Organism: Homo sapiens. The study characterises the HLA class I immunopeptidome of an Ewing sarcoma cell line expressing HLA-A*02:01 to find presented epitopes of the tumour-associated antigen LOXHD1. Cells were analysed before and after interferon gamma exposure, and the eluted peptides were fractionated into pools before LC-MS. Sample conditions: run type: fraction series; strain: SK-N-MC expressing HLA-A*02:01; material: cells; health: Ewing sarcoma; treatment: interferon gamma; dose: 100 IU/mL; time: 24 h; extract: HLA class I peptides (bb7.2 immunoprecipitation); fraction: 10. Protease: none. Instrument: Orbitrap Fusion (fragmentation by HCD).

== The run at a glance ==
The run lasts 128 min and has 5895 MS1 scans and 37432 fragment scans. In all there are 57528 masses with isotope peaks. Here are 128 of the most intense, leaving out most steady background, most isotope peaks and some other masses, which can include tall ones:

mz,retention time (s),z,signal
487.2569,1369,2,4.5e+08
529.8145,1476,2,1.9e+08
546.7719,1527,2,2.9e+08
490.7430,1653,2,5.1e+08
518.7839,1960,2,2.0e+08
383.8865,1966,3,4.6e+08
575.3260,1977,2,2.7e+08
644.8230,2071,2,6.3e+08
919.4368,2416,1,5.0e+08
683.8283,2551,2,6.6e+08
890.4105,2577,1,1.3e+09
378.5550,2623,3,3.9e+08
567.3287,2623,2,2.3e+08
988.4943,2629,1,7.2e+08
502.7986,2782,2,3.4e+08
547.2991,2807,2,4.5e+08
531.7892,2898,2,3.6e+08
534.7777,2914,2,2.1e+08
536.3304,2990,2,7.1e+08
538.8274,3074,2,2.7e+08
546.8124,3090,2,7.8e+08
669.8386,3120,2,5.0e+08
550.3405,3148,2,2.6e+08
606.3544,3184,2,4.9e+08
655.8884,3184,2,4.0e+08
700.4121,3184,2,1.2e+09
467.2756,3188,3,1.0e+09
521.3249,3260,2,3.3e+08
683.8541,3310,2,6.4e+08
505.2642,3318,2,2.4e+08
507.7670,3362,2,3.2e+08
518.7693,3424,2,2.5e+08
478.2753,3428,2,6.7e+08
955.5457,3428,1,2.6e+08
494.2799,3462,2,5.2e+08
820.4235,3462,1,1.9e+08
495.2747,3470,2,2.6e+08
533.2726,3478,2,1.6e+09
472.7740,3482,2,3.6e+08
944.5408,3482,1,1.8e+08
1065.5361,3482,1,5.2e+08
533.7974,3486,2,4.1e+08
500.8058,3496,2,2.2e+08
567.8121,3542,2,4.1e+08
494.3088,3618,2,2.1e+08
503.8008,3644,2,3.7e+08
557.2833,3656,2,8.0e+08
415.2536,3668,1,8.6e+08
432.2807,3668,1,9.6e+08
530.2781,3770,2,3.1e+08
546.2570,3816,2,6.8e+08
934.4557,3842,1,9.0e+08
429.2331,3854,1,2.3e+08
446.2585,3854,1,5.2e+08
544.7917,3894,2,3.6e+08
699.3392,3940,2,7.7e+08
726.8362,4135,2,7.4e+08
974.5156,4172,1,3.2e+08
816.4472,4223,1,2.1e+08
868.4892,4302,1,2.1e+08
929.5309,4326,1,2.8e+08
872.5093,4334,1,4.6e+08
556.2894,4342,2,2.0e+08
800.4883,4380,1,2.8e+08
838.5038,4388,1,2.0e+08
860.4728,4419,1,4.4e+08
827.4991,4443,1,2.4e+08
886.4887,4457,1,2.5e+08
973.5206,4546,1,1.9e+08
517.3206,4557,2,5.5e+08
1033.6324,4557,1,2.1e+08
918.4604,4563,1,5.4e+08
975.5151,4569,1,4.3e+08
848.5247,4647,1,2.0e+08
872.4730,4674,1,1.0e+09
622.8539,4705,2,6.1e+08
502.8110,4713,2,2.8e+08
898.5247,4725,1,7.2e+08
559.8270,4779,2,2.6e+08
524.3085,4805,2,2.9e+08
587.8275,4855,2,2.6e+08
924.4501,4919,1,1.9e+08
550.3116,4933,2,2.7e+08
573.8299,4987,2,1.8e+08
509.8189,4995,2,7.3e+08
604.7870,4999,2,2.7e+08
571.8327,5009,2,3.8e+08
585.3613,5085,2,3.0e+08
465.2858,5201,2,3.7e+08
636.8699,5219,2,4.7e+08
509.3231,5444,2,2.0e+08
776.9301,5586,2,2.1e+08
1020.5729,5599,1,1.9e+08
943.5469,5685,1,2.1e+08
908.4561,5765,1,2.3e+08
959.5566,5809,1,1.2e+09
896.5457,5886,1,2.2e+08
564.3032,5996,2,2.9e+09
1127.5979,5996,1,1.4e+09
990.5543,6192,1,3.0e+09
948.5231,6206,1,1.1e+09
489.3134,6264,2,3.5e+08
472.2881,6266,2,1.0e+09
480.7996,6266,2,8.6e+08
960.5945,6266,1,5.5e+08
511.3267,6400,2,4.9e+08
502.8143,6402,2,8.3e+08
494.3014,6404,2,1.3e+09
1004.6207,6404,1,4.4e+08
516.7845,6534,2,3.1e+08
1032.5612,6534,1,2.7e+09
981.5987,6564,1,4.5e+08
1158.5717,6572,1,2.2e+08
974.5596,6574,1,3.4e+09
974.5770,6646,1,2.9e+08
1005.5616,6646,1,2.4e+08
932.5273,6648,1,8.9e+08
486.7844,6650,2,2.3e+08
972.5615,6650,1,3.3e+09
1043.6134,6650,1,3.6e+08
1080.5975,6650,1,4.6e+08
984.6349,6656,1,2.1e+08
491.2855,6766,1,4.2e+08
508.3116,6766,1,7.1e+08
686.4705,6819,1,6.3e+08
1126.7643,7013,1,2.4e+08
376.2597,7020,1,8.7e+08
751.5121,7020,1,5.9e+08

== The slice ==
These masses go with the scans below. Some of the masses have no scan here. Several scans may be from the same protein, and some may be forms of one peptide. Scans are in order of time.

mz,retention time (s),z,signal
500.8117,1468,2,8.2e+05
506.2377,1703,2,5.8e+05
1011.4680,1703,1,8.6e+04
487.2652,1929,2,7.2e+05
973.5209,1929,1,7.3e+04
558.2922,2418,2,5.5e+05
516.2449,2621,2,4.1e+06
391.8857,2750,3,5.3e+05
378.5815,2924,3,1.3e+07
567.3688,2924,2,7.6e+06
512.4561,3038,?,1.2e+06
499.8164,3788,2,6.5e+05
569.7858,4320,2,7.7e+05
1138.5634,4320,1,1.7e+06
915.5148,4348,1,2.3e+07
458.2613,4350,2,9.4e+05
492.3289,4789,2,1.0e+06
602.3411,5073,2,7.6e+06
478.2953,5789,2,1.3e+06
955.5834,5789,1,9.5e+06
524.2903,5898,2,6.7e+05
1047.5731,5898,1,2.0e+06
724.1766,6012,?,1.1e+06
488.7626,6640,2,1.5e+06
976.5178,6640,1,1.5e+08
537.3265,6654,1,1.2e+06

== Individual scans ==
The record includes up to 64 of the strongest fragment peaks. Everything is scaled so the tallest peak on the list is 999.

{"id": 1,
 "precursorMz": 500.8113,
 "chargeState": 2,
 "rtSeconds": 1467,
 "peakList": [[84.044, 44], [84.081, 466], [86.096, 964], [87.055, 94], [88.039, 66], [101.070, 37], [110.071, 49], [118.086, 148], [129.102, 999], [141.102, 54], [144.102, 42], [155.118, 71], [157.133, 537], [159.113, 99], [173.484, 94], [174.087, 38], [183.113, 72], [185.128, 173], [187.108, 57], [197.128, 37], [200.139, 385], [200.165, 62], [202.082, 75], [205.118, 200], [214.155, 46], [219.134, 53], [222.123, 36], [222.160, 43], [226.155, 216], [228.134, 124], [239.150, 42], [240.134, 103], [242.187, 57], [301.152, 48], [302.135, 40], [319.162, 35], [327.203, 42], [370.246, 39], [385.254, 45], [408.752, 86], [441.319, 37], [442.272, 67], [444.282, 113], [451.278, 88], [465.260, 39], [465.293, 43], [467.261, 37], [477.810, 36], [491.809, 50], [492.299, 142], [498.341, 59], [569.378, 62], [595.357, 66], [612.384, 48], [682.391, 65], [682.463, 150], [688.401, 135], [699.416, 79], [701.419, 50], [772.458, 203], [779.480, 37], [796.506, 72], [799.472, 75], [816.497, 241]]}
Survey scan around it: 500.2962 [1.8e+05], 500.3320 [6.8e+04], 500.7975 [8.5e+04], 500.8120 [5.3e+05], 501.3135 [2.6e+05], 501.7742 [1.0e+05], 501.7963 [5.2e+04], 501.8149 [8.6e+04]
What each peak is:
  118.086 y1 +V
  205.118 y2 +S
  319.162 y3 +N
  688.401 y6 +KQI
  816.497 y7 +K
  408.752 y7^2
  465.293 y8^2 +L
  185.128 b2 +AL
  441.319 b4 +KK
  569.378 b5 +Q
  682.463 b6 +I
  796.506 b7 +N
  442.272 b8^2 +S
  187.108 y2-H2O
  301.152 y3-H2O
  302.135 y3-NH3
  799.472 y7-NH3
  779.480 b7-NH3
  157.133 a2
  491.809 parent-H2O^2
  492.299 parent-NH3^2
  174.087 internal-NS-CO
  200.139 internal-IN-CO
  202.082 internal-NS
  228.134 internal-IN
  242.187 internal-LK
  370.246 internal-KQI
  385.254 internal-KKQ
  498.341 internal-LKKQ
  84.044 immonium Q-NH3
  84.081 immonium K-NH3
  86.096 immonium L/I
  87.055 immonium N
  101.070 immonium Q
Best candidate: ALKKQINSV
Probability: 0.99
Protein: R3H domain-containing protein 1 (R3HDM1, Q15032)

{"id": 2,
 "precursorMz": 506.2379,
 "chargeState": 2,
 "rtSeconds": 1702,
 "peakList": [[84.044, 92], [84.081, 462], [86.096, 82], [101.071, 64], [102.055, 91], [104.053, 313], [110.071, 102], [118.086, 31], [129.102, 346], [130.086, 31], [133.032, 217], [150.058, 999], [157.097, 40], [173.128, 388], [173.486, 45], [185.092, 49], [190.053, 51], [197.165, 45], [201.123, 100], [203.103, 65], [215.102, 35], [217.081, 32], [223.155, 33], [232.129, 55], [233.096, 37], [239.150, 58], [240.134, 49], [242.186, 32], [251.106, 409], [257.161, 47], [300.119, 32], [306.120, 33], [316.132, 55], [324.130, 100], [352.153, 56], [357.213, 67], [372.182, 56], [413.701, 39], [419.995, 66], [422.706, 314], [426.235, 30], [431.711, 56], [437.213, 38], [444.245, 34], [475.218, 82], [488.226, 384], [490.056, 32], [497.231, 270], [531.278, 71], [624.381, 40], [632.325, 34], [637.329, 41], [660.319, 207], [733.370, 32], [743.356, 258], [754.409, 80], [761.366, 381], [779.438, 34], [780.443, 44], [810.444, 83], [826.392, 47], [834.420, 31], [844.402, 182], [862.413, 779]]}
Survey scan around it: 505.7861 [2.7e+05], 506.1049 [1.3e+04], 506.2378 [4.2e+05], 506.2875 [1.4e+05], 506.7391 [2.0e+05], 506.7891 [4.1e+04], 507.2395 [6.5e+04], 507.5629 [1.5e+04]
What each peak is:
  150.058 y1 +M
  251.106 y2 +T
  352.153 y3 +T
  242.186 b2 +KL
  357.213 b3 +D
  444.245 b4 +S
  531.278 b5 +S
  660.319 b6 +E
  761.366 b7 +T
  862.413 b8 +T
  431.711 b8^2
  233.096 y2-H2O
  426.235 b4-H2O
  743.356 b7-H2O
  372.182 b7-H2O^2
  844.402 b8-H2O
  422.706 b8-H2O^2
  632.325 a6
  733.370 a7
  834.420 a8
  497.231 parent-H2O^2
  185.092 internal-TT-H2O
  203.103 internal-TT
  217.081 internal-SE
  84.044 immonium E-H2O
  84.081 immonium K-NH3
  86.096 immonium L/I
  102.055 immonium E
  104.053 immonium M
Best candidate: KLDSSETTM
Probability: 0.99
Protein: SUMO-activating enzyme subunit 1 (SAE1, Q9UBE0)

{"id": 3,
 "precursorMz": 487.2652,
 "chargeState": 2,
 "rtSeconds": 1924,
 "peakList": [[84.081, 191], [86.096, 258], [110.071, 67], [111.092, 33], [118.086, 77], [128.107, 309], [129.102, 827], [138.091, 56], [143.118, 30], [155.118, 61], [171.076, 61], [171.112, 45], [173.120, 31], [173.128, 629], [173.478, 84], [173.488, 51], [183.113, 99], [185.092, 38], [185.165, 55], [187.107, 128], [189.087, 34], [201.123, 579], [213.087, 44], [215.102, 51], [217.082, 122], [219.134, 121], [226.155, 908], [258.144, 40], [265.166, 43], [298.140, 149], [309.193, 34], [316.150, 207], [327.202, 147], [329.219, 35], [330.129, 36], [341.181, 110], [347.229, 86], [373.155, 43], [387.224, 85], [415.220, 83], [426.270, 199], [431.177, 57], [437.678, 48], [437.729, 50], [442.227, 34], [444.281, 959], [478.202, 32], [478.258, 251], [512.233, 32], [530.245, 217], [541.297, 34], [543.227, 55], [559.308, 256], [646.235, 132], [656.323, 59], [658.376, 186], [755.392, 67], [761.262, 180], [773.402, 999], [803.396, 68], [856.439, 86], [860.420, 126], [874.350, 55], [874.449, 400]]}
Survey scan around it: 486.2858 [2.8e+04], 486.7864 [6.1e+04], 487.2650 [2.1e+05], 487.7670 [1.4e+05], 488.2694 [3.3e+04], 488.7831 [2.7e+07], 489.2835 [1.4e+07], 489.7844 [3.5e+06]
What each peak is:
  118.086 y1 +V
  219.134 y2 +T
  347.229 y3 +K
  444.281 y4 +P
  559.308 y5 +D
  658.376 y6 +V
  773.402 y7 +D
  874.449 y8 +T
  437.729 y8^2
  201.123 b2 +VT
  316.150 b3 +D
  415.220 b4 +V
  530.245 b5 +D
  755.392 b7 +PK
  856.439 b8 +T
  329.219 y3-H2O
  426.270 y4-H2O
  541.297 y5-H2O
  183.113 b2-H2O
  298.140 b3-H2O
  512.233 b5-H2O
  173.128 a2
  387.224 a4
  478.258 parent-H2O^2
  185.092 internal-DP-CO
  187.107 internal-DV-CO
  189.087 internal-TD-CO
  213.087 internal-DP
  215.102 internal-DV
  217.082 internal-TD
  226.155 internal-PK
  309.193 internal-PKT-H2O
  327.202 internal-PKT
  330.129 internal-DVD
  341.181 internal-DPK
  431.177 internal-TDVD
  442.227 internal-DPKT
  84.081 immonium K-NH3
Best candidate: VTDVDPKTV
Probability: 0.99
Protein: Intermembrane lipid transfer protein VPS13C (VPS13C, Q709C8)

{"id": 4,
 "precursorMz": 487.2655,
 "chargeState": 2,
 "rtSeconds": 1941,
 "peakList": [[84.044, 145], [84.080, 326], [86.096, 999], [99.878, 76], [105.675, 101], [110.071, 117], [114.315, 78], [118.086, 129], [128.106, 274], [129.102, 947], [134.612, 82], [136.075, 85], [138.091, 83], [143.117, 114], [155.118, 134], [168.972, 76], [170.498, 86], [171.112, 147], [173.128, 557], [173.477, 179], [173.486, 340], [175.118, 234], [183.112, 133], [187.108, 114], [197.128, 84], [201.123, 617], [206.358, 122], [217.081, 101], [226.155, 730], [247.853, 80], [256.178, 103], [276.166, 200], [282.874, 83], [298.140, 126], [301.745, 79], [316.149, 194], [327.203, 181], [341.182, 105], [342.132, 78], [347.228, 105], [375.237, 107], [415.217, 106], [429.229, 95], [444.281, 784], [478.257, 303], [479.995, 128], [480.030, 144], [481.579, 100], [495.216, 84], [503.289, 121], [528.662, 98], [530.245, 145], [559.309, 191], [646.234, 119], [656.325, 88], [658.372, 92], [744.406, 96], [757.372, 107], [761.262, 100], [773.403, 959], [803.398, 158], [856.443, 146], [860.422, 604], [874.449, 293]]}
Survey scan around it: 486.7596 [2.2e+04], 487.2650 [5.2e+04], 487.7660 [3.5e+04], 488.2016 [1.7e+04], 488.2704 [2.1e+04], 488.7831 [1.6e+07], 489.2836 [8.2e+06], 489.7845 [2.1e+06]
Same precursor as scan 3 and at about the same time. Shared peaks include scan 3's b8, y1, y3, y4, y5, y6, y7 and y8.
What each peak is:
  118.086 y1 +V
  347.228 y3 +KT
  444.281 y4 +P
  559.309 y5 +D
  658.372 y6 +V
  773.403 y7 +D
  874.449 y8 +T
  201.123 b2 +VT
  316.149 b3 +D
  415.217 b4 +V
  530.245 b5 +D
  856.443 b8 +PKT
  183.112 b2-H2O
  298.140 b3-H2O
  173.128 a2
  478.257 parent-H2O^2
  327.203 internal-PKT
  341.182 internal-DPK
  84.080 immonium K-NH3
Best candidate: VTDVDPKTV
Probability: 0.99
Protein: Intermembrane lipid transfer protein VPS13C (VPS13C, Q709C8)

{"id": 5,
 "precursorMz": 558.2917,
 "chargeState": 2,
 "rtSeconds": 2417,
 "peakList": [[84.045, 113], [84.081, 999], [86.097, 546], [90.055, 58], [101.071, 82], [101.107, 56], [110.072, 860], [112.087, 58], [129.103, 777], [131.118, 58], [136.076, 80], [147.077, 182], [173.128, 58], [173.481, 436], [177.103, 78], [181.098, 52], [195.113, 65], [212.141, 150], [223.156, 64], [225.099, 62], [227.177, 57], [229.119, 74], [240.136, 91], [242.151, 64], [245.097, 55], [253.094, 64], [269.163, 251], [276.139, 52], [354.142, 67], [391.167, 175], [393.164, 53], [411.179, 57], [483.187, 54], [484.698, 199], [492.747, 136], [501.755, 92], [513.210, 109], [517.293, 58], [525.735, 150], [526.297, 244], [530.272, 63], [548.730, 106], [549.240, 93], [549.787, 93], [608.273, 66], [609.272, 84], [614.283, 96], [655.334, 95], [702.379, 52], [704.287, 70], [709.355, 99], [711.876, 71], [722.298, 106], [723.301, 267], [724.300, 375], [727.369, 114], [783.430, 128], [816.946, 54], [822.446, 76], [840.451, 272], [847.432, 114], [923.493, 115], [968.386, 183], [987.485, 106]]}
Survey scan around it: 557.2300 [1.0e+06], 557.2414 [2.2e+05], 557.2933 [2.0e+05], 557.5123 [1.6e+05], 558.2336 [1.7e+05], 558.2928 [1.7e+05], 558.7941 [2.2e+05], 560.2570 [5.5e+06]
What each peak is:
  269.163 y2 +HI
  614.283 y5 +ETD
  727.369 y6 +L
  840.451 y7 +L
  987.485 y8 +M(ox)
  276.139 b2 +KM(ox)
  847.432 b7
  492.747 b8^2 +H
  709.355 y6-H2O
  822.446 y7-H2O
  923.493 y8-CH4SO
  212.141 b2-CH4SO
  783.430 b7-CH4SO
  101.107 a1
  526.297 parent-CH4SO^2
  549.787 parent-NH3^2
  354.142 internal-TDH
  483.187 internal-ETDH
  84.045 immonium E-H2O
  84.081 immonium K-NH3
  86.097 immonium L/I
  110.072 immonium H
Best candidate: KM(ox)LLETDHI
Probability: 0.99
Protein: Mediator of RNA polymerase II transcription subunit 23 (MED23, Q9ULK4)

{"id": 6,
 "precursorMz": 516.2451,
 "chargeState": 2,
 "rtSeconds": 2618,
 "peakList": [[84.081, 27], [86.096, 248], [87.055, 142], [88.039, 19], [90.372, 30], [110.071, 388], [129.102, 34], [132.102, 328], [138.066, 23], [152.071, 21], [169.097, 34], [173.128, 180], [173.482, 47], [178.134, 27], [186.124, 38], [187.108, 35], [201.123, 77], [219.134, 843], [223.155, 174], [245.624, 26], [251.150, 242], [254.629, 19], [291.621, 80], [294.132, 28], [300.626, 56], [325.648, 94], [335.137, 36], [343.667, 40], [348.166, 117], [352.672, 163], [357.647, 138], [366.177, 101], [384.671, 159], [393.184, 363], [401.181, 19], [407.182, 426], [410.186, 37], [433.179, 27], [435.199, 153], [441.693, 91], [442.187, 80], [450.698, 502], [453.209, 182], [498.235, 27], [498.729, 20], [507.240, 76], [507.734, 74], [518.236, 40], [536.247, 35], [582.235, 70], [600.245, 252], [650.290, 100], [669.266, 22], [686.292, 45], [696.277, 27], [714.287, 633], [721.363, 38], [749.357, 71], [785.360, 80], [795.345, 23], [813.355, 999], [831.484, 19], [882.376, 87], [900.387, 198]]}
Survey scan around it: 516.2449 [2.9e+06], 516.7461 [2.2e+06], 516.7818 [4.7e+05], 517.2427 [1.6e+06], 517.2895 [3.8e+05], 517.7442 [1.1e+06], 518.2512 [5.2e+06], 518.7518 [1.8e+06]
What each peak is:
  132.102 y1 +L
  219.134 y2 +S
  251.150 b2 +HL
  366.177 b3 +D
  453.209 b4 +S
  600.245 b5 +M(ox)
  300.626 b5^2
  714.287 b6 +N
  357.647 b6^2
  813.355 b7 +V
  407.182 b7^2
  900.387 b8 +S
  450.698 b8^2
  201.123 y2-H2O
  348.166 b3-H2O
  435.199 b4-H2O
  536.247 b5-CH4SO
  582.235 b5-H2O
  291.621 b5-H2O^2
  650.290 b6-CH4SO
  696.277 b6-H2O
  749.357 b7-CH4SO
  795.345 b7-H2O
  882.376 b8-H2O
  441.693 b8-H2O^2
  442.187 b8-NH3^2
  223.155 a2
  686.292 a6
  785.360 a7
  507.240 parent-H2O^2
  507.734 parent-NH3^2
  169.097 internal-VS-H2O
  187.108 internal-VS
  86.096 immonium L/I
  87.055 immonium N
  88.039 immonium D
  110.071 immonium H
Best candidate: HLDSM(ox)NVSL
Probability: 0.99
Protein: Intermembrane lipid transfer protein VPS13C (VPS13C, Q709C8)

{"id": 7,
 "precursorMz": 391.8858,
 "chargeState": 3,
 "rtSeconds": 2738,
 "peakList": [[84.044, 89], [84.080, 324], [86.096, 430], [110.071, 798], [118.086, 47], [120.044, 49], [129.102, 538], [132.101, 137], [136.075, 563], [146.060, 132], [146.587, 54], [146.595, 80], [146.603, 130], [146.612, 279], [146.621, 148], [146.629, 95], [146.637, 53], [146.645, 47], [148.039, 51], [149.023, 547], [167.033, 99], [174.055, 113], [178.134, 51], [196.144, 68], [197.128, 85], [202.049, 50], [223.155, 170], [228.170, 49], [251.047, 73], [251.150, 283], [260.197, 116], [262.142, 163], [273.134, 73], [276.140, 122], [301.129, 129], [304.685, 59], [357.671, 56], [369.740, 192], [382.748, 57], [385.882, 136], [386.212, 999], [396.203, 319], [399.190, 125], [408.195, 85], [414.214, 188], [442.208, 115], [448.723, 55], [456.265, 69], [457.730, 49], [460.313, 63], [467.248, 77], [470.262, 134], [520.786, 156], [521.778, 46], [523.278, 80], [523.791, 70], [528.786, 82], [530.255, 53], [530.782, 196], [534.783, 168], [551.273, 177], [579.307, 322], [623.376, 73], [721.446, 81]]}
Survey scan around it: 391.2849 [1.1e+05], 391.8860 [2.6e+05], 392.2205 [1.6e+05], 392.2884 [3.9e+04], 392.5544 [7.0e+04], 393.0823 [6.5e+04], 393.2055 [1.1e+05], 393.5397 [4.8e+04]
What each peak is:
  132.101 y1 +L
  260.197 y2 +K
  460.313 y4 +TV
  623.376 y5 +Y
  251.150 b2 +HL
  414.214 b3 +Y
  551.273 b4 +H
  276.140 b4^2
  357.671 b5^2 +Y
  408.195 b6^2 +T
  457.730 b7^2 +V
  521.778 b8^2 +K
  396.203 b3-H2O
  399.190 b6-H2O^2
  448.723 b7-H2O^2
  223.155 a2
  523.278 a4
  385.882 parent-H2O^3
  386.212 parent-NH3^3
  228.170 internal-VK
  273.134 internal-YH-CO
  301.129 internal-YH
  84.080 immonium K-NH3
  86.096 immonium L/I
  110.071 immonium H
  136.075 immonium Y
Best candidate: HLYHYTVKL
Probability: 0.99
Protein: Huntingtin-interacting protein 1-related protein (HIP1R, O75146)

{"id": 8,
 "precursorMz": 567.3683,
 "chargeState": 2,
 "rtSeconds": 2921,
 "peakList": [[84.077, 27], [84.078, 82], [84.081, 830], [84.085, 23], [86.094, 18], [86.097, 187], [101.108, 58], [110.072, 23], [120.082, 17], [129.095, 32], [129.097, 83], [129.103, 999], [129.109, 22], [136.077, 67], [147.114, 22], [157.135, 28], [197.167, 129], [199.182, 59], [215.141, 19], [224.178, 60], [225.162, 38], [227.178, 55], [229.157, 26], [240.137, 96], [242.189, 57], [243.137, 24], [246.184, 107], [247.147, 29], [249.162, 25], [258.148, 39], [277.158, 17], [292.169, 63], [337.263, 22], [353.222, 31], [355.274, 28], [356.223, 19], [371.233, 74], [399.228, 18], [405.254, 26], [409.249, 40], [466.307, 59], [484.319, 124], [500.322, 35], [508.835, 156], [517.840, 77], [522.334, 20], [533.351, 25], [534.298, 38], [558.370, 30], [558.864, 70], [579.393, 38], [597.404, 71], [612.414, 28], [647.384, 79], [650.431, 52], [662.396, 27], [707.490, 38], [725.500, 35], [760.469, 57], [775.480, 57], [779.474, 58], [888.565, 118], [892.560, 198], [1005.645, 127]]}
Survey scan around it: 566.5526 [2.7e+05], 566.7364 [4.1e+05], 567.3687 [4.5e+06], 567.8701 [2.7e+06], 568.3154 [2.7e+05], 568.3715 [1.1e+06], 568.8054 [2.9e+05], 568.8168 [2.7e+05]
What each peak is:
  246.184 y2 +KV
  409.249 y3 +Y
  522.334 y4 +L
  650.431 y5 +K
  779.474 y6 +E
  892.560 y7 +L
  1005.645 y8 +L
  242.189 b2 +KL
  355.274 b3 +L
  484.319 b4 +E
  612.414 b5 +K
  725.500 b6 +L
  888.565 b7 +Y
  508.835 b8^2 +K
  229.157 y2-NH3
  224.178 b2-H2O
  225.162 b2-NH3
  337.263 b3-H2O
  466.307 b4-H2O
  707.490 b6-H2O
  500.322 b8-NH3^2
  101.108 a1
  558.370 parent-H2O^2
  558.864 parent-NH3^2
  353.222 internal-LEK-H2O
  356.223 internal-LLE
  371.233 internal-LEK
  405.254 internal-KLY
  533.351 internal-KLYK
  534.298 internal-EKLY
  84.081 immonium K-NH3
  86.097 immonium L/I
  136.077 immonium Y
Best candidate: KLLEKLYKV
Probability: 0.99
Protein: Probable E3 ubiquitin-protein ligase HERC3 (HERC3, Q15034)

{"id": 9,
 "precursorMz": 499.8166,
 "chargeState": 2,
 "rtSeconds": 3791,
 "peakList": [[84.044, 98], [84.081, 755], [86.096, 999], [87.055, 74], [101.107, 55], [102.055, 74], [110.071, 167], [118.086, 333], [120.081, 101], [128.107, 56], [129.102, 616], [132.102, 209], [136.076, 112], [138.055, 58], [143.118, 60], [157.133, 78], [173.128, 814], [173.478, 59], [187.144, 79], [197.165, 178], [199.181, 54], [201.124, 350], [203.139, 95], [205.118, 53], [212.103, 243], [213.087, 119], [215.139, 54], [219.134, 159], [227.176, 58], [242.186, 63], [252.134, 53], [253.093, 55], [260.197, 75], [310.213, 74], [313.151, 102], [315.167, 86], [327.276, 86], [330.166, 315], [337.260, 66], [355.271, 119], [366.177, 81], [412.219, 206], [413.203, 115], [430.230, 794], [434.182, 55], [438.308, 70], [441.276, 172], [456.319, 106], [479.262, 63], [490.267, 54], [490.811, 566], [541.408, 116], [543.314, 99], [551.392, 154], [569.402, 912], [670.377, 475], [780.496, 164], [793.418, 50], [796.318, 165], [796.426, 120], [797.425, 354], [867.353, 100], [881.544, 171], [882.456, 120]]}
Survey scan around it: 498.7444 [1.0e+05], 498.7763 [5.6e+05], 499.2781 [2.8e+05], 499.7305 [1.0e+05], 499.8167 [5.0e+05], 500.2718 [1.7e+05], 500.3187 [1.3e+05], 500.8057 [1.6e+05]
What each peak is:
  118.086 y1 +V
  219.134 y2 +T
  430.230 y4 +PN
  543.314 y5 +I
  242.186 b2 +KI
  355.271 b3 +L
  456.319 b4 +T
  569.402 b5 +I
  780.496 b7 +PN
  881.544 b8 +T
  441.276 b8^2
  201.124 y2-H2O
  315.167 y3-H2O
  412.219 y4-H2O
  413.203 y4-NH3
  337.260 b3-H2O
  438.308 b4-H2O
  551.392 b5-H2O
  101.107 a1
  327.276 a3
  541.408 a5
  490.811 parent-H2O^2
  187.144 internal-LT-CO
  199.181 internal-IL-CO
  212.103 internal-PN
  215.139 internal-LT
  227.176 internal-IL
  313.151 internal-PNT
  84.081 immonium K-NH3
  86.096 immonium L/I
  87.055 immonium N
Best candidate: KILTIPNTV
Probability: 0.99
Protein: Mediator of RNA polymerase II transcription subunit 23 (MED23, Q9ULK4)

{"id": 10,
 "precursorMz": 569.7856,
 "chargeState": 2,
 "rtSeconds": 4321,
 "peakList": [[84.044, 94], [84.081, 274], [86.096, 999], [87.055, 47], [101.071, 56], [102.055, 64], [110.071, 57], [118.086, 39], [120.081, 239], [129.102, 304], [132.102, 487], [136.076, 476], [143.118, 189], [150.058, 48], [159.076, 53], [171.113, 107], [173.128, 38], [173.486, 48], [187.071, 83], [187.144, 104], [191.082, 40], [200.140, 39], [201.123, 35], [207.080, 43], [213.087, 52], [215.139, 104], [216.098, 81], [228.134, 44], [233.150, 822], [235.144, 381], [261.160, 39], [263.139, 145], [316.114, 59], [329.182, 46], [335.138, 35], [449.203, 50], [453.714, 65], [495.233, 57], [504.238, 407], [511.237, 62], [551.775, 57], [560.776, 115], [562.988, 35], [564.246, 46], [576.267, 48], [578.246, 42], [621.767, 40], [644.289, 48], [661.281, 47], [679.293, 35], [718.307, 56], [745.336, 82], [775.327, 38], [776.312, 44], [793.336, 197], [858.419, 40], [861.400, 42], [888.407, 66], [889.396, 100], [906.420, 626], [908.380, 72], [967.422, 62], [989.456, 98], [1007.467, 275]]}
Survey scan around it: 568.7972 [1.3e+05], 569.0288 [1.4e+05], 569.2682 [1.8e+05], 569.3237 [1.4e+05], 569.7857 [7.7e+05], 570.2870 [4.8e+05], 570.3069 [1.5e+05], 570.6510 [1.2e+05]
What each peak is:
  132.102 y1 +L
  233.150 y2 +T
  263.139 b2 +YV
  449.203 b4 +GE
  578.246 b5 +E
  679.293 b6 +T
  793.336 b7 +N
  906.420 b8 +I
  1007.467 b9 +T
  215.139 y2-H2O
  858.419 y8-H2O
  661.281 b6-H2O
  775.327 b7-H2O
  776.312 b7-NH3
  888.407 b8-H2O
  889.396 b8-NH3
  989.456 b9-H2O
  235.144 a2
  560.776 parent-H2O^2
  159.076 internal-GE-CO
  187.071 internal-GE
  200.140 internal-NI-CO
  216.098 internal-TN
  228.134 internal-NI
  316.114 internal-GEE
  329.182 internal-TNI
  84.044 immonium E-H2O
  86.096 immonium L/I
  87.055 immonium N
  102.055 immonium E
  136.076 immonium Y
Best candidate: YVGEETNITL
Probability: 0.99
Protein: Fibronectin type-III domain-containing protein 3A (FNDC3A, Q9Y2H6)

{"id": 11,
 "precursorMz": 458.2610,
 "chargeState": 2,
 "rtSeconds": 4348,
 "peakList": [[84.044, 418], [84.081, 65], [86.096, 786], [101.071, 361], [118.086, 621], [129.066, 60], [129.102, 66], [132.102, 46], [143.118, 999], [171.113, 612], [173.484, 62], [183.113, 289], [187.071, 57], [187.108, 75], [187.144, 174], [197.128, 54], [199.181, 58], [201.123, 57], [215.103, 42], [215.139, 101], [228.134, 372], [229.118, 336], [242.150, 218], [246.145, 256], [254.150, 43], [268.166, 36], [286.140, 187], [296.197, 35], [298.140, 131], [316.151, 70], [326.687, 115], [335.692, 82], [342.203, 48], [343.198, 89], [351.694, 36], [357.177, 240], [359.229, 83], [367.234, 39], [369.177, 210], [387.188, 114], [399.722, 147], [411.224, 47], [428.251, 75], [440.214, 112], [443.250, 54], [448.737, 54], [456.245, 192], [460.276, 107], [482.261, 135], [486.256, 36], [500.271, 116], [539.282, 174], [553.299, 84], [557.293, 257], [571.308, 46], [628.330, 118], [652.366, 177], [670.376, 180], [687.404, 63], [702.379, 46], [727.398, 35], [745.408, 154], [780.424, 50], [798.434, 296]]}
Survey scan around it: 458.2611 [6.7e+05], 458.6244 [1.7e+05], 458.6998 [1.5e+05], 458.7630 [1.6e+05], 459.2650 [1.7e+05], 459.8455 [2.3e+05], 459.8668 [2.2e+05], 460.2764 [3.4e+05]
What each peak is:
  118.086 y1 +V
  246.145 y2 +Q
  359.229 y3 +L
  460.276 y4 +T
  745.408 y7 +ADV
  171.113 b2 +AV
  242.150 b3 +A
  357.177 b4 +D
  456.245 b5 +V
  557.293 b6 +T
  670.376 b7 +L
  798.434 b8 +Q
  228.134 y2-H2O
  229.118 y2-NH3
  342.203 y3-NH3
  443.250 y4-NH3
  727.398 y7-H2O
  539.282 b6-H2O
  652.366 b7-H2O
  780.424 b8-H2O
  143.118 a2
  428.251 a5
  183.113 internal-VT-H2O
  187.071 internal-AD
  187.108 internal-DV-CO
  187.144 internal-TL-CO
  197.128 internal-TL-H2O
  201.123 internal-VT
  215.103 internal-DV
  215.139 internal-TL
  286.140 internal-VAD
  298.140 internal-DVT-H2O
  316.151 internal-DVT
  343.198 internal-TLQ
  387.188 internal-ADVT
  84.044 immonium Q-NH3
  86.096 immonium L/I
  101.071 immonium Q
Best candidate: AVADVTLQV
Probability: 0.99
Protein: Intermembrane lipid transfer protein VPS13C (VPS13C, Q709C8)

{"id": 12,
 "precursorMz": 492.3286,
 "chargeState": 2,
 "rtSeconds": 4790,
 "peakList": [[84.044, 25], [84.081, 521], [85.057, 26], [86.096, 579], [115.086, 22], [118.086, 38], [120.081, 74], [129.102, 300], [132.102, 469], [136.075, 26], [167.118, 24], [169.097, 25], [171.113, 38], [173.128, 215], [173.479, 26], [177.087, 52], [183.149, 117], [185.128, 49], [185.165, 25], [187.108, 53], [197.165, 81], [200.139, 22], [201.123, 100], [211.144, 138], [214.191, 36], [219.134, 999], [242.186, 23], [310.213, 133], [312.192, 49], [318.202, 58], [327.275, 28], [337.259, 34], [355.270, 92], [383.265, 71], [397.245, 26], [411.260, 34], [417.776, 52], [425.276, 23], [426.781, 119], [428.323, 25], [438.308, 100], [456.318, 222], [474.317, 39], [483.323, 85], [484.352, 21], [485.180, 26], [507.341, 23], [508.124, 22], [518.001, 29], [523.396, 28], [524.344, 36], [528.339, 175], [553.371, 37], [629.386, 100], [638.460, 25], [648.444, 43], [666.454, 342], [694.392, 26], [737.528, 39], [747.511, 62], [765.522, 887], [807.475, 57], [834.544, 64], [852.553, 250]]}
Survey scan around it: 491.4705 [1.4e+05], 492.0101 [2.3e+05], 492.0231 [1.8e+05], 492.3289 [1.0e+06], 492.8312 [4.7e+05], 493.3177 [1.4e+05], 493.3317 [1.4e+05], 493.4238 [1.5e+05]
What each peak is:
  132.102 y1 +L
  219.134 y2 +S
  318.202 y3 +V
  528.339 y5 +PL
  629.386 y6 +T
  242.186 b2 +KI
  355.270 b3 +L
  456.318 b4 +T
  553.371 b5 +P
  666.454 b6 +L
  765.522 b7 +V
  383.265 b7^2
  852.553 b8 +S
  426.781 b8^2
  201.123 y2-H2O
  337.259 b3-H2O
  438.308 b4-H2O
  648.444 b6-H2O
  747.511 b7-H2O
  834.544 b8-H2O
  417.776 b8-H2O^2
  214.191 a2
  327.275 a3
  428.323 a4
  638.460 a6
  737.528 a7
  483.323 parent-H2O^2
  169.097 internal-VS-H2O
  183.149 internal-PL-CO
  187.108 internal-VS
  211.144 internal-PL
  310.213 internal-PLV
  312.192 internal-LTP
  397.245 internal-PLVS
  411.260 internal-TPLV
  425.276 internal-ILTP
  84.081 immonium K-NH3
  86.096 immonium L/I
Best candidate: KILTPLVSL
Probability: 0.99
Protein: Glyoxalase domain-containing protein 4 (GLOD4, Q9HC38)

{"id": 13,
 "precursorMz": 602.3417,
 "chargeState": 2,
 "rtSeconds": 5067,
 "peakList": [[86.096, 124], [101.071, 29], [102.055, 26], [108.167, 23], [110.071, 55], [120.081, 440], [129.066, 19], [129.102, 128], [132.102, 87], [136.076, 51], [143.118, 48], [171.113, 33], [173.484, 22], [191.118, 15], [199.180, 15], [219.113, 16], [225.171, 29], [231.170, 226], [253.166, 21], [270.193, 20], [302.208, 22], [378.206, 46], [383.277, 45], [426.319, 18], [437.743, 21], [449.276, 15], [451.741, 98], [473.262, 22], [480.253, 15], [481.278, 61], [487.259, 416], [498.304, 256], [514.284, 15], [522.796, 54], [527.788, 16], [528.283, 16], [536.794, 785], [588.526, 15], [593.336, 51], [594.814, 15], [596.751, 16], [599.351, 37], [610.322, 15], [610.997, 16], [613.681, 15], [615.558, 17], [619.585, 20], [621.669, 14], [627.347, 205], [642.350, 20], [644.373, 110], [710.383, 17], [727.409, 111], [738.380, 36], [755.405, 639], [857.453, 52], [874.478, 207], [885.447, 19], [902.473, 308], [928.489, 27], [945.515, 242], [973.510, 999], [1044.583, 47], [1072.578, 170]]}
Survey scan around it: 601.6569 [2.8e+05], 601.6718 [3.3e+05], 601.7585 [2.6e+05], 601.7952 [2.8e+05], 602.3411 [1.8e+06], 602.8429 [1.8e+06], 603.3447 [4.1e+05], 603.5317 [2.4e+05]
What each peak is:
  132.102 y1 +L
  231.170 y2 +V
  302.208 y3 +A
  449.276 y4 +F
  270.193 b2 +RL
  383.277 b3 +L
  498.304 b4 +D
  627.347 b5 +E
  755.405 b6 +Q
  378.206 b6^2
  902.473 b7 +F
  451.741 b7^2
  973.510 b8 +A
  487.259 b8^2
  1072.578 b9 +V
  536.794 b9^2
  253.166 b2-NH3
  481.278 b4-NH3
  610.322 b5-NH3
  738.380 b6-NH3
  885.447 b7-NH3
  527.788 b9-H2O^2
  528.283 b9-NH3^2
  599.351 a5
  727.409 a6
  874.478 a7
  945.515 a8
  1044.583 a9
  593.336 parent-H2O^2
  143.118 internal-AV-CO
  171.113 internal-AV
  191.118 internal-FA-CO
  219.113 internal-FA
  86.096 immonium L/I
  101.071 immonium Q
  102.055 immonium E
  120.081 immonium F
Best candidate: RLLDEQFAVL
Probability: 0.99
Protein: Huntingtin-interacting protein 1-related protein (HIP1R, O75146)

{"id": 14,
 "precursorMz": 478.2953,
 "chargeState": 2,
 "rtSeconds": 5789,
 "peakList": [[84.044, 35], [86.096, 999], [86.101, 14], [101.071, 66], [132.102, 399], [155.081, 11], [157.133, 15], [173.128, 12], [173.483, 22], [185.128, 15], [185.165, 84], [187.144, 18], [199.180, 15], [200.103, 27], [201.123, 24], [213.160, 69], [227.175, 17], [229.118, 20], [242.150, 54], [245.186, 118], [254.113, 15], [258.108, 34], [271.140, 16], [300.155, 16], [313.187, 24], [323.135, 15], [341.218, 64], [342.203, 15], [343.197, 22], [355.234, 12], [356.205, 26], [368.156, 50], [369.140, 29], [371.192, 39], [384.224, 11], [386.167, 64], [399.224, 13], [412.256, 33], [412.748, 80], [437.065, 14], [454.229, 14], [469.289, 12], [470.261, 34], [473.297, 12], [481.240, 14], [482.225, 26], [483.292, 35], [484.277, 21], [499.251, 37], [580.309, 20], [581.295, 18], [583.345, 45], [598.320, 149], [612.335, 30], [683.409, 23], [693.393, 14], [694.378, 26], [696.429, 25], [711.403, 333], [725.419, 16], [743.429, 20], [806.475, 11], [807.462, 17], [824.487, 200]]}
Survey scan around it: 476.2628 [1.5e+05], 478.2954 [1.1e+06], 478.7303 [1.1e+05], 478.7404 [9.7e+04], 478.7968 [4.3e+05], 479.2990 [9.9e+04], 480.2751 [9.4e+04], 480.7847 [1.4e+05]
What each peak is:
  132.102 y1 +L
  245.186 y2 +L
  473.297 y4 +DI
  743.429 y7 +QAA
  213.160 b2 +VL
  341.218 b3 +Q
  412.256 b4 +A
  483.292 b5 +A
  598.320 b6 +D
  711.403 b7 +I
  824.487 b8 +L
  227.175 y2-H2O
  725.419 y7-H2O
  580.309 b6-H2O
  581.295 b6-NH3
  693.393 b7-H2O
  694.378 b7-NH3
  806.475 b8-H2O
  807.462 b8-NH3
  185.165 a2
  683.409 a7
  469.289 parent-H2O^2
  200.103 internal-QA
  201.123 internal-DI-CO
  229.118 internal-DI
  242.150 internal-LQ
  258.108 internal-AAD
  271.140 internal-QAA
  300.155 internal-ADI
  313.187 internal-LQA
  342.203 internal-DIL
  371.192 internal-AADI
  384.224 internal-LQAA
  386.167 internal-QAAD
  84.044 immonium Q-NH3
  86.096 immonium L/I
  101.071 immonium Q
Best candidate: VLQAADILL
Probability: 0.99
Protein: Tryptophan--tRNA ligase, mitochondrial (WARS2, Q9UGM6)

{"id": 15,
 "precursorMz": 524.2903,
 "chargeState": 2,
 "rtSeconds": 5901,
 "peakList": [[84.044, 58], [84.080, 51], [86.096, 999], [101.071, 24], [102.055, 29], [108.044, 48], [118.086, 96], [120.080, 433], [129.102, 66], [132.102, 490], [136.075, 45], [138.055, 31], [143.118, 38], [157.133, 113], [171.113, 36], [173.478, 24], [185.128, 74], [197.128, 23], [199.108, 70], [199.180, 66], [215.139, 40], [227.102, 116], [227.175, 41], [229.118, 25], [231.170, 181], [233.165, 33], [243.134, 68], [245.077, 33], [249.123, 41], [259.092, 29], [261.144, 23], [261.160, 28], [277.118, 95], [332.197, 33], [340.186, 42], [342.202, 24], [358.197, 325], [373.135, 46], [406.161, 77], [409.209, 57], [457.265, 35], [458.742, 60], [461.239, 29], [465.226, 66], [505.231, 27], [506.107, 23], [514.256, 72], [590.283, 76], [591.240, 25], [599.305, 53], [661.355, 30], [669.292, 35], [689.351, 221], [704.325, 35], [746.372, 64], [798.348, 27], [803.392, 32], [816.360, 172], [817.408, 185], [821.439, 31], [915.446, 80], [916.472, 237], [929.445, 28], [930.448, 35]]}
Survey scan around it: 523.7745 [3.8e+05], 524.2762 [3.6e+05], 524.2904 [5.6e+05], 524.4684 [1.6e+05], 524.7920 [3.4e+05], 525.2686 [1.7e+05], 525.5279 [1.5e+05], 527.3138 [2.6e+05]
Against scan 13, this peptide measures about 156.10 Da lighter. Shared peaks include scan 13's y1 and y2. Moved by the same mass: that scan's b3 to 227.175 (b2 here), b4 to 342.202 (b3 here), b6 to 599.305 (b5 here), b7 to 746.372 (b6 here), b8 to 817.408 (b7 here).
What each peak is:
  132.102 y1 +L
  231.170 y2 +V
  227.175 b2 +LL
  342.202 b3 +D
  599.305 b5 +EQ
  746.372 b6 +F
  817.408 b7 +A
  916.472 b8 +V
  689.351 y6-NH3
  803.392 y7-H2O
  199.180 a2
  143.118 internal-AV-CO
  171.113 internal-AV
  229.118 internal-LD
  245.077 internal-DE
  373.135 internal-DEQ
  84.044 immonium E-H2O
  86.096 immonium L/I
  101.071 immonium Q
  102.055 immonium E
  120.080 immonium F
Best candidate: LLDEQFAVL
Probability: 0.99
Protein: Huntingtin-interacting protein 1-related protein (HIP1R, O75146)
Probable second peptide in the scan: ALFEEVPEL, charge 2, m/z 523.77; its peaks: b2 185.128, y2 261.144, b3 332.197, y3 358.197, y4 457.265, b4 461.239, b5 590.283, b8 915.446

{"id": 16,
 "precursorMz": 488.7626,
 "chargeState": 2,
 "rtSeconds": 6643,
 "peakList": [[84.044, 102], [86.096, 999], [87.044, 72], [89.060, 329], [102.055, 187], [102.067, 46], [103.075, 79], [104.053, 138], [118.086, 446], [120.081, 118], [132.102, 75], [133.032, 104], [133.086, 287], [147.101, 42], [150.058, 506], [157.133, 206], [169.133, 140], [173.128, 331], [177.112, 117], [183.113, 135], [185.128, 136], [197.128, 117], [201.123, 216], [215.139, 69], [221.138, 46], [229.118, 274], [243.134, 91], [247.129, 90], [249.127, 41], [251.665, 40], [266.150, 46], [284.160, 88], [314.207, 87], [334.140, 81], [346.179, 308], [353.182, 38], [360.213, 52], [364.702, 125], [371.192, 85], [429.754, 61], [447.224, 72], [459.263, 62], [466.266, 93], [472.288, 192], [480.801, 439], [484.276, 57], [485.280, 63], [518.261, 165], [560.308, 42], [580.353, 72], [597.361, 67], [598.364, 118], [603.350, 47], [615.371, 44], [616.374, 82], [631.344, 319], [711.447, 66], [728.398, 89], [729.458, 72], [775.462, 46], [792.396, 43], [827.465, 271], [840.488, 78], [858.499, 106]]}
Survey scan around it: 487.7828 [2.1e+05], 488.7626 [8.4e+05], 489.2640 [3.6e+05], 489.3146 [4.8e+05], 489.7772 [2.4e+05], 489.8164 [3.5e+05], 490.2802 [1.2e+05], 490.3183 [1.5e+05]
What each peak is:
  150.058 y1 +M
  249.127 y2 +V
  346.179 y3 +P
  459.263 y4 +L
  792.396 y7 +ADF
  185.128 b2 +AL
  371.192 b4 +AD
  518.261 b5 +F
  631.344 b6 +L
  728.398 b7 +P
  827.465 b8 +V
  353.182 b4-H2O
  157.133 a2
  603.350 a6
  334.140 internal-ADF
  447.224 internal-LADF
  86.096 immonium L/I
  104.053 immonium M
  120.081 immonium F
Best candidate: ALADFLPVM
Probability: 0.99
Protein: Mediator of RNA polymerase II transcription subunit 23 (MED23, Q9ULK4)

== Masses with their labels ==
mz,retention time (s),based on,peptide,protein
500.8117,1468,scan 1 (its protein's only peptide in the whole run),ALKKQINSV,R3HDM1 (rests on one peptide)
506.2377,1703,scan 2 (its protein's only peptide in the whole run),KLDSSETTM,SAE1 (rests on one peptide)
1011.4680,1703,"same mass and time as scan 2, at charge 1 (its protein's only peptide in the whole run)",KLDSSETTM,SAE1 (rests on one peptide)
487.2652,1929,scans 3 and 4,VTDVDPKTV,VPS13C
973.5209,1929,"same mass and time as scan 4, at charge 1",VTDVDPKTV,VPS13C
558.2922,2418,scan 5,KM(ox)LLETDHI,MED23
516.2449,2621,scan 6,HLDSM(ox)NVSL,VPS13C
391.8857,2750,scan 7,HLYHYTVKL,HIP1R
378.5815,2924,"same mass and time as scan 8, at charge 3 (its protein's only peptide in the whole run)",KLLEKLYKV,HERC3 (rests on one peptide)
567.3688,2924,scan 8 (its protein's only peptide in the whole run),KLLEKLYKV,HERC3 (rests on one peptide)
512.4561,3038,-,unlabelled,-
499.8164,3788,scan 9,KILTIPNTV,MED23
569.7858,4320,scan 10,YVGEETNITL,FNDC3A
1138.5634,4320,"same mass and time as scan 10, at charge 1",YVGEETNITL,FNDC3A
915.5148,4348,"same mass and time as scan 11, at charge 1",AVADVTLQV,VPS13C
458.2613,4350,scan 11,AVADVTLQV,VPS13C
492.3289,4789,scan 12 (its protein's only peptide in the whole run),KILTPLVSL,GLOD4 (rests on one peptide)
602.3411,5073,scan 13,RLLDEQFAVL,HIP1R
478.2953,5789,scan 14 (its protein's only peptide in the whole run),VLQAADILL,WARS2 (rests on one peptide)
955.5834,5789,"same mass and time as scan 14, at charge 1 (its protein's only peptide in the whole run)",VLQAADILL,WARS2 (rests on one peptide)
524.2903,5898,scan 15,LLDEQFAVL,HIP1R
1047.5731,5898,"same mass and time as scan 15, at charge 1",LLDEQFAVL,HIP1R
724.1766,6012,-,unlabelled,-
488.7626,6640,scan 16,ALADFLPVM,MED23
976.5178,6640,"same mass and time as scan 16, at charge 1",ALADFLPVM,MED23
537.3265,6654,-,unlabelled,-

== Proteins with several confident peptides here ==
- Scans 3, 4, 6 and 11: 3 peptides of Intermembrane lipid transfer protein VPS13C (VPS13C, Q709C8). These scans cover residues 1134-1142, 1347-1355 and 2318-2326 of its 3753 residues.
- Scans 5, 9 and 16: 3 peptides of Mediator of RNA polymerase II transcription subunit 23 (MED23, Q9ULK4). These scans cover residues 144-152, 388-396 and 795-803 of its 1368 residues.
- Scans 7, 13 and 15: 3 peptides of Huntingtin-interacting protein 1-related protein (HIP1R, O75146). These scans cover residues 225-233 and 615-624 of its 1068 residues.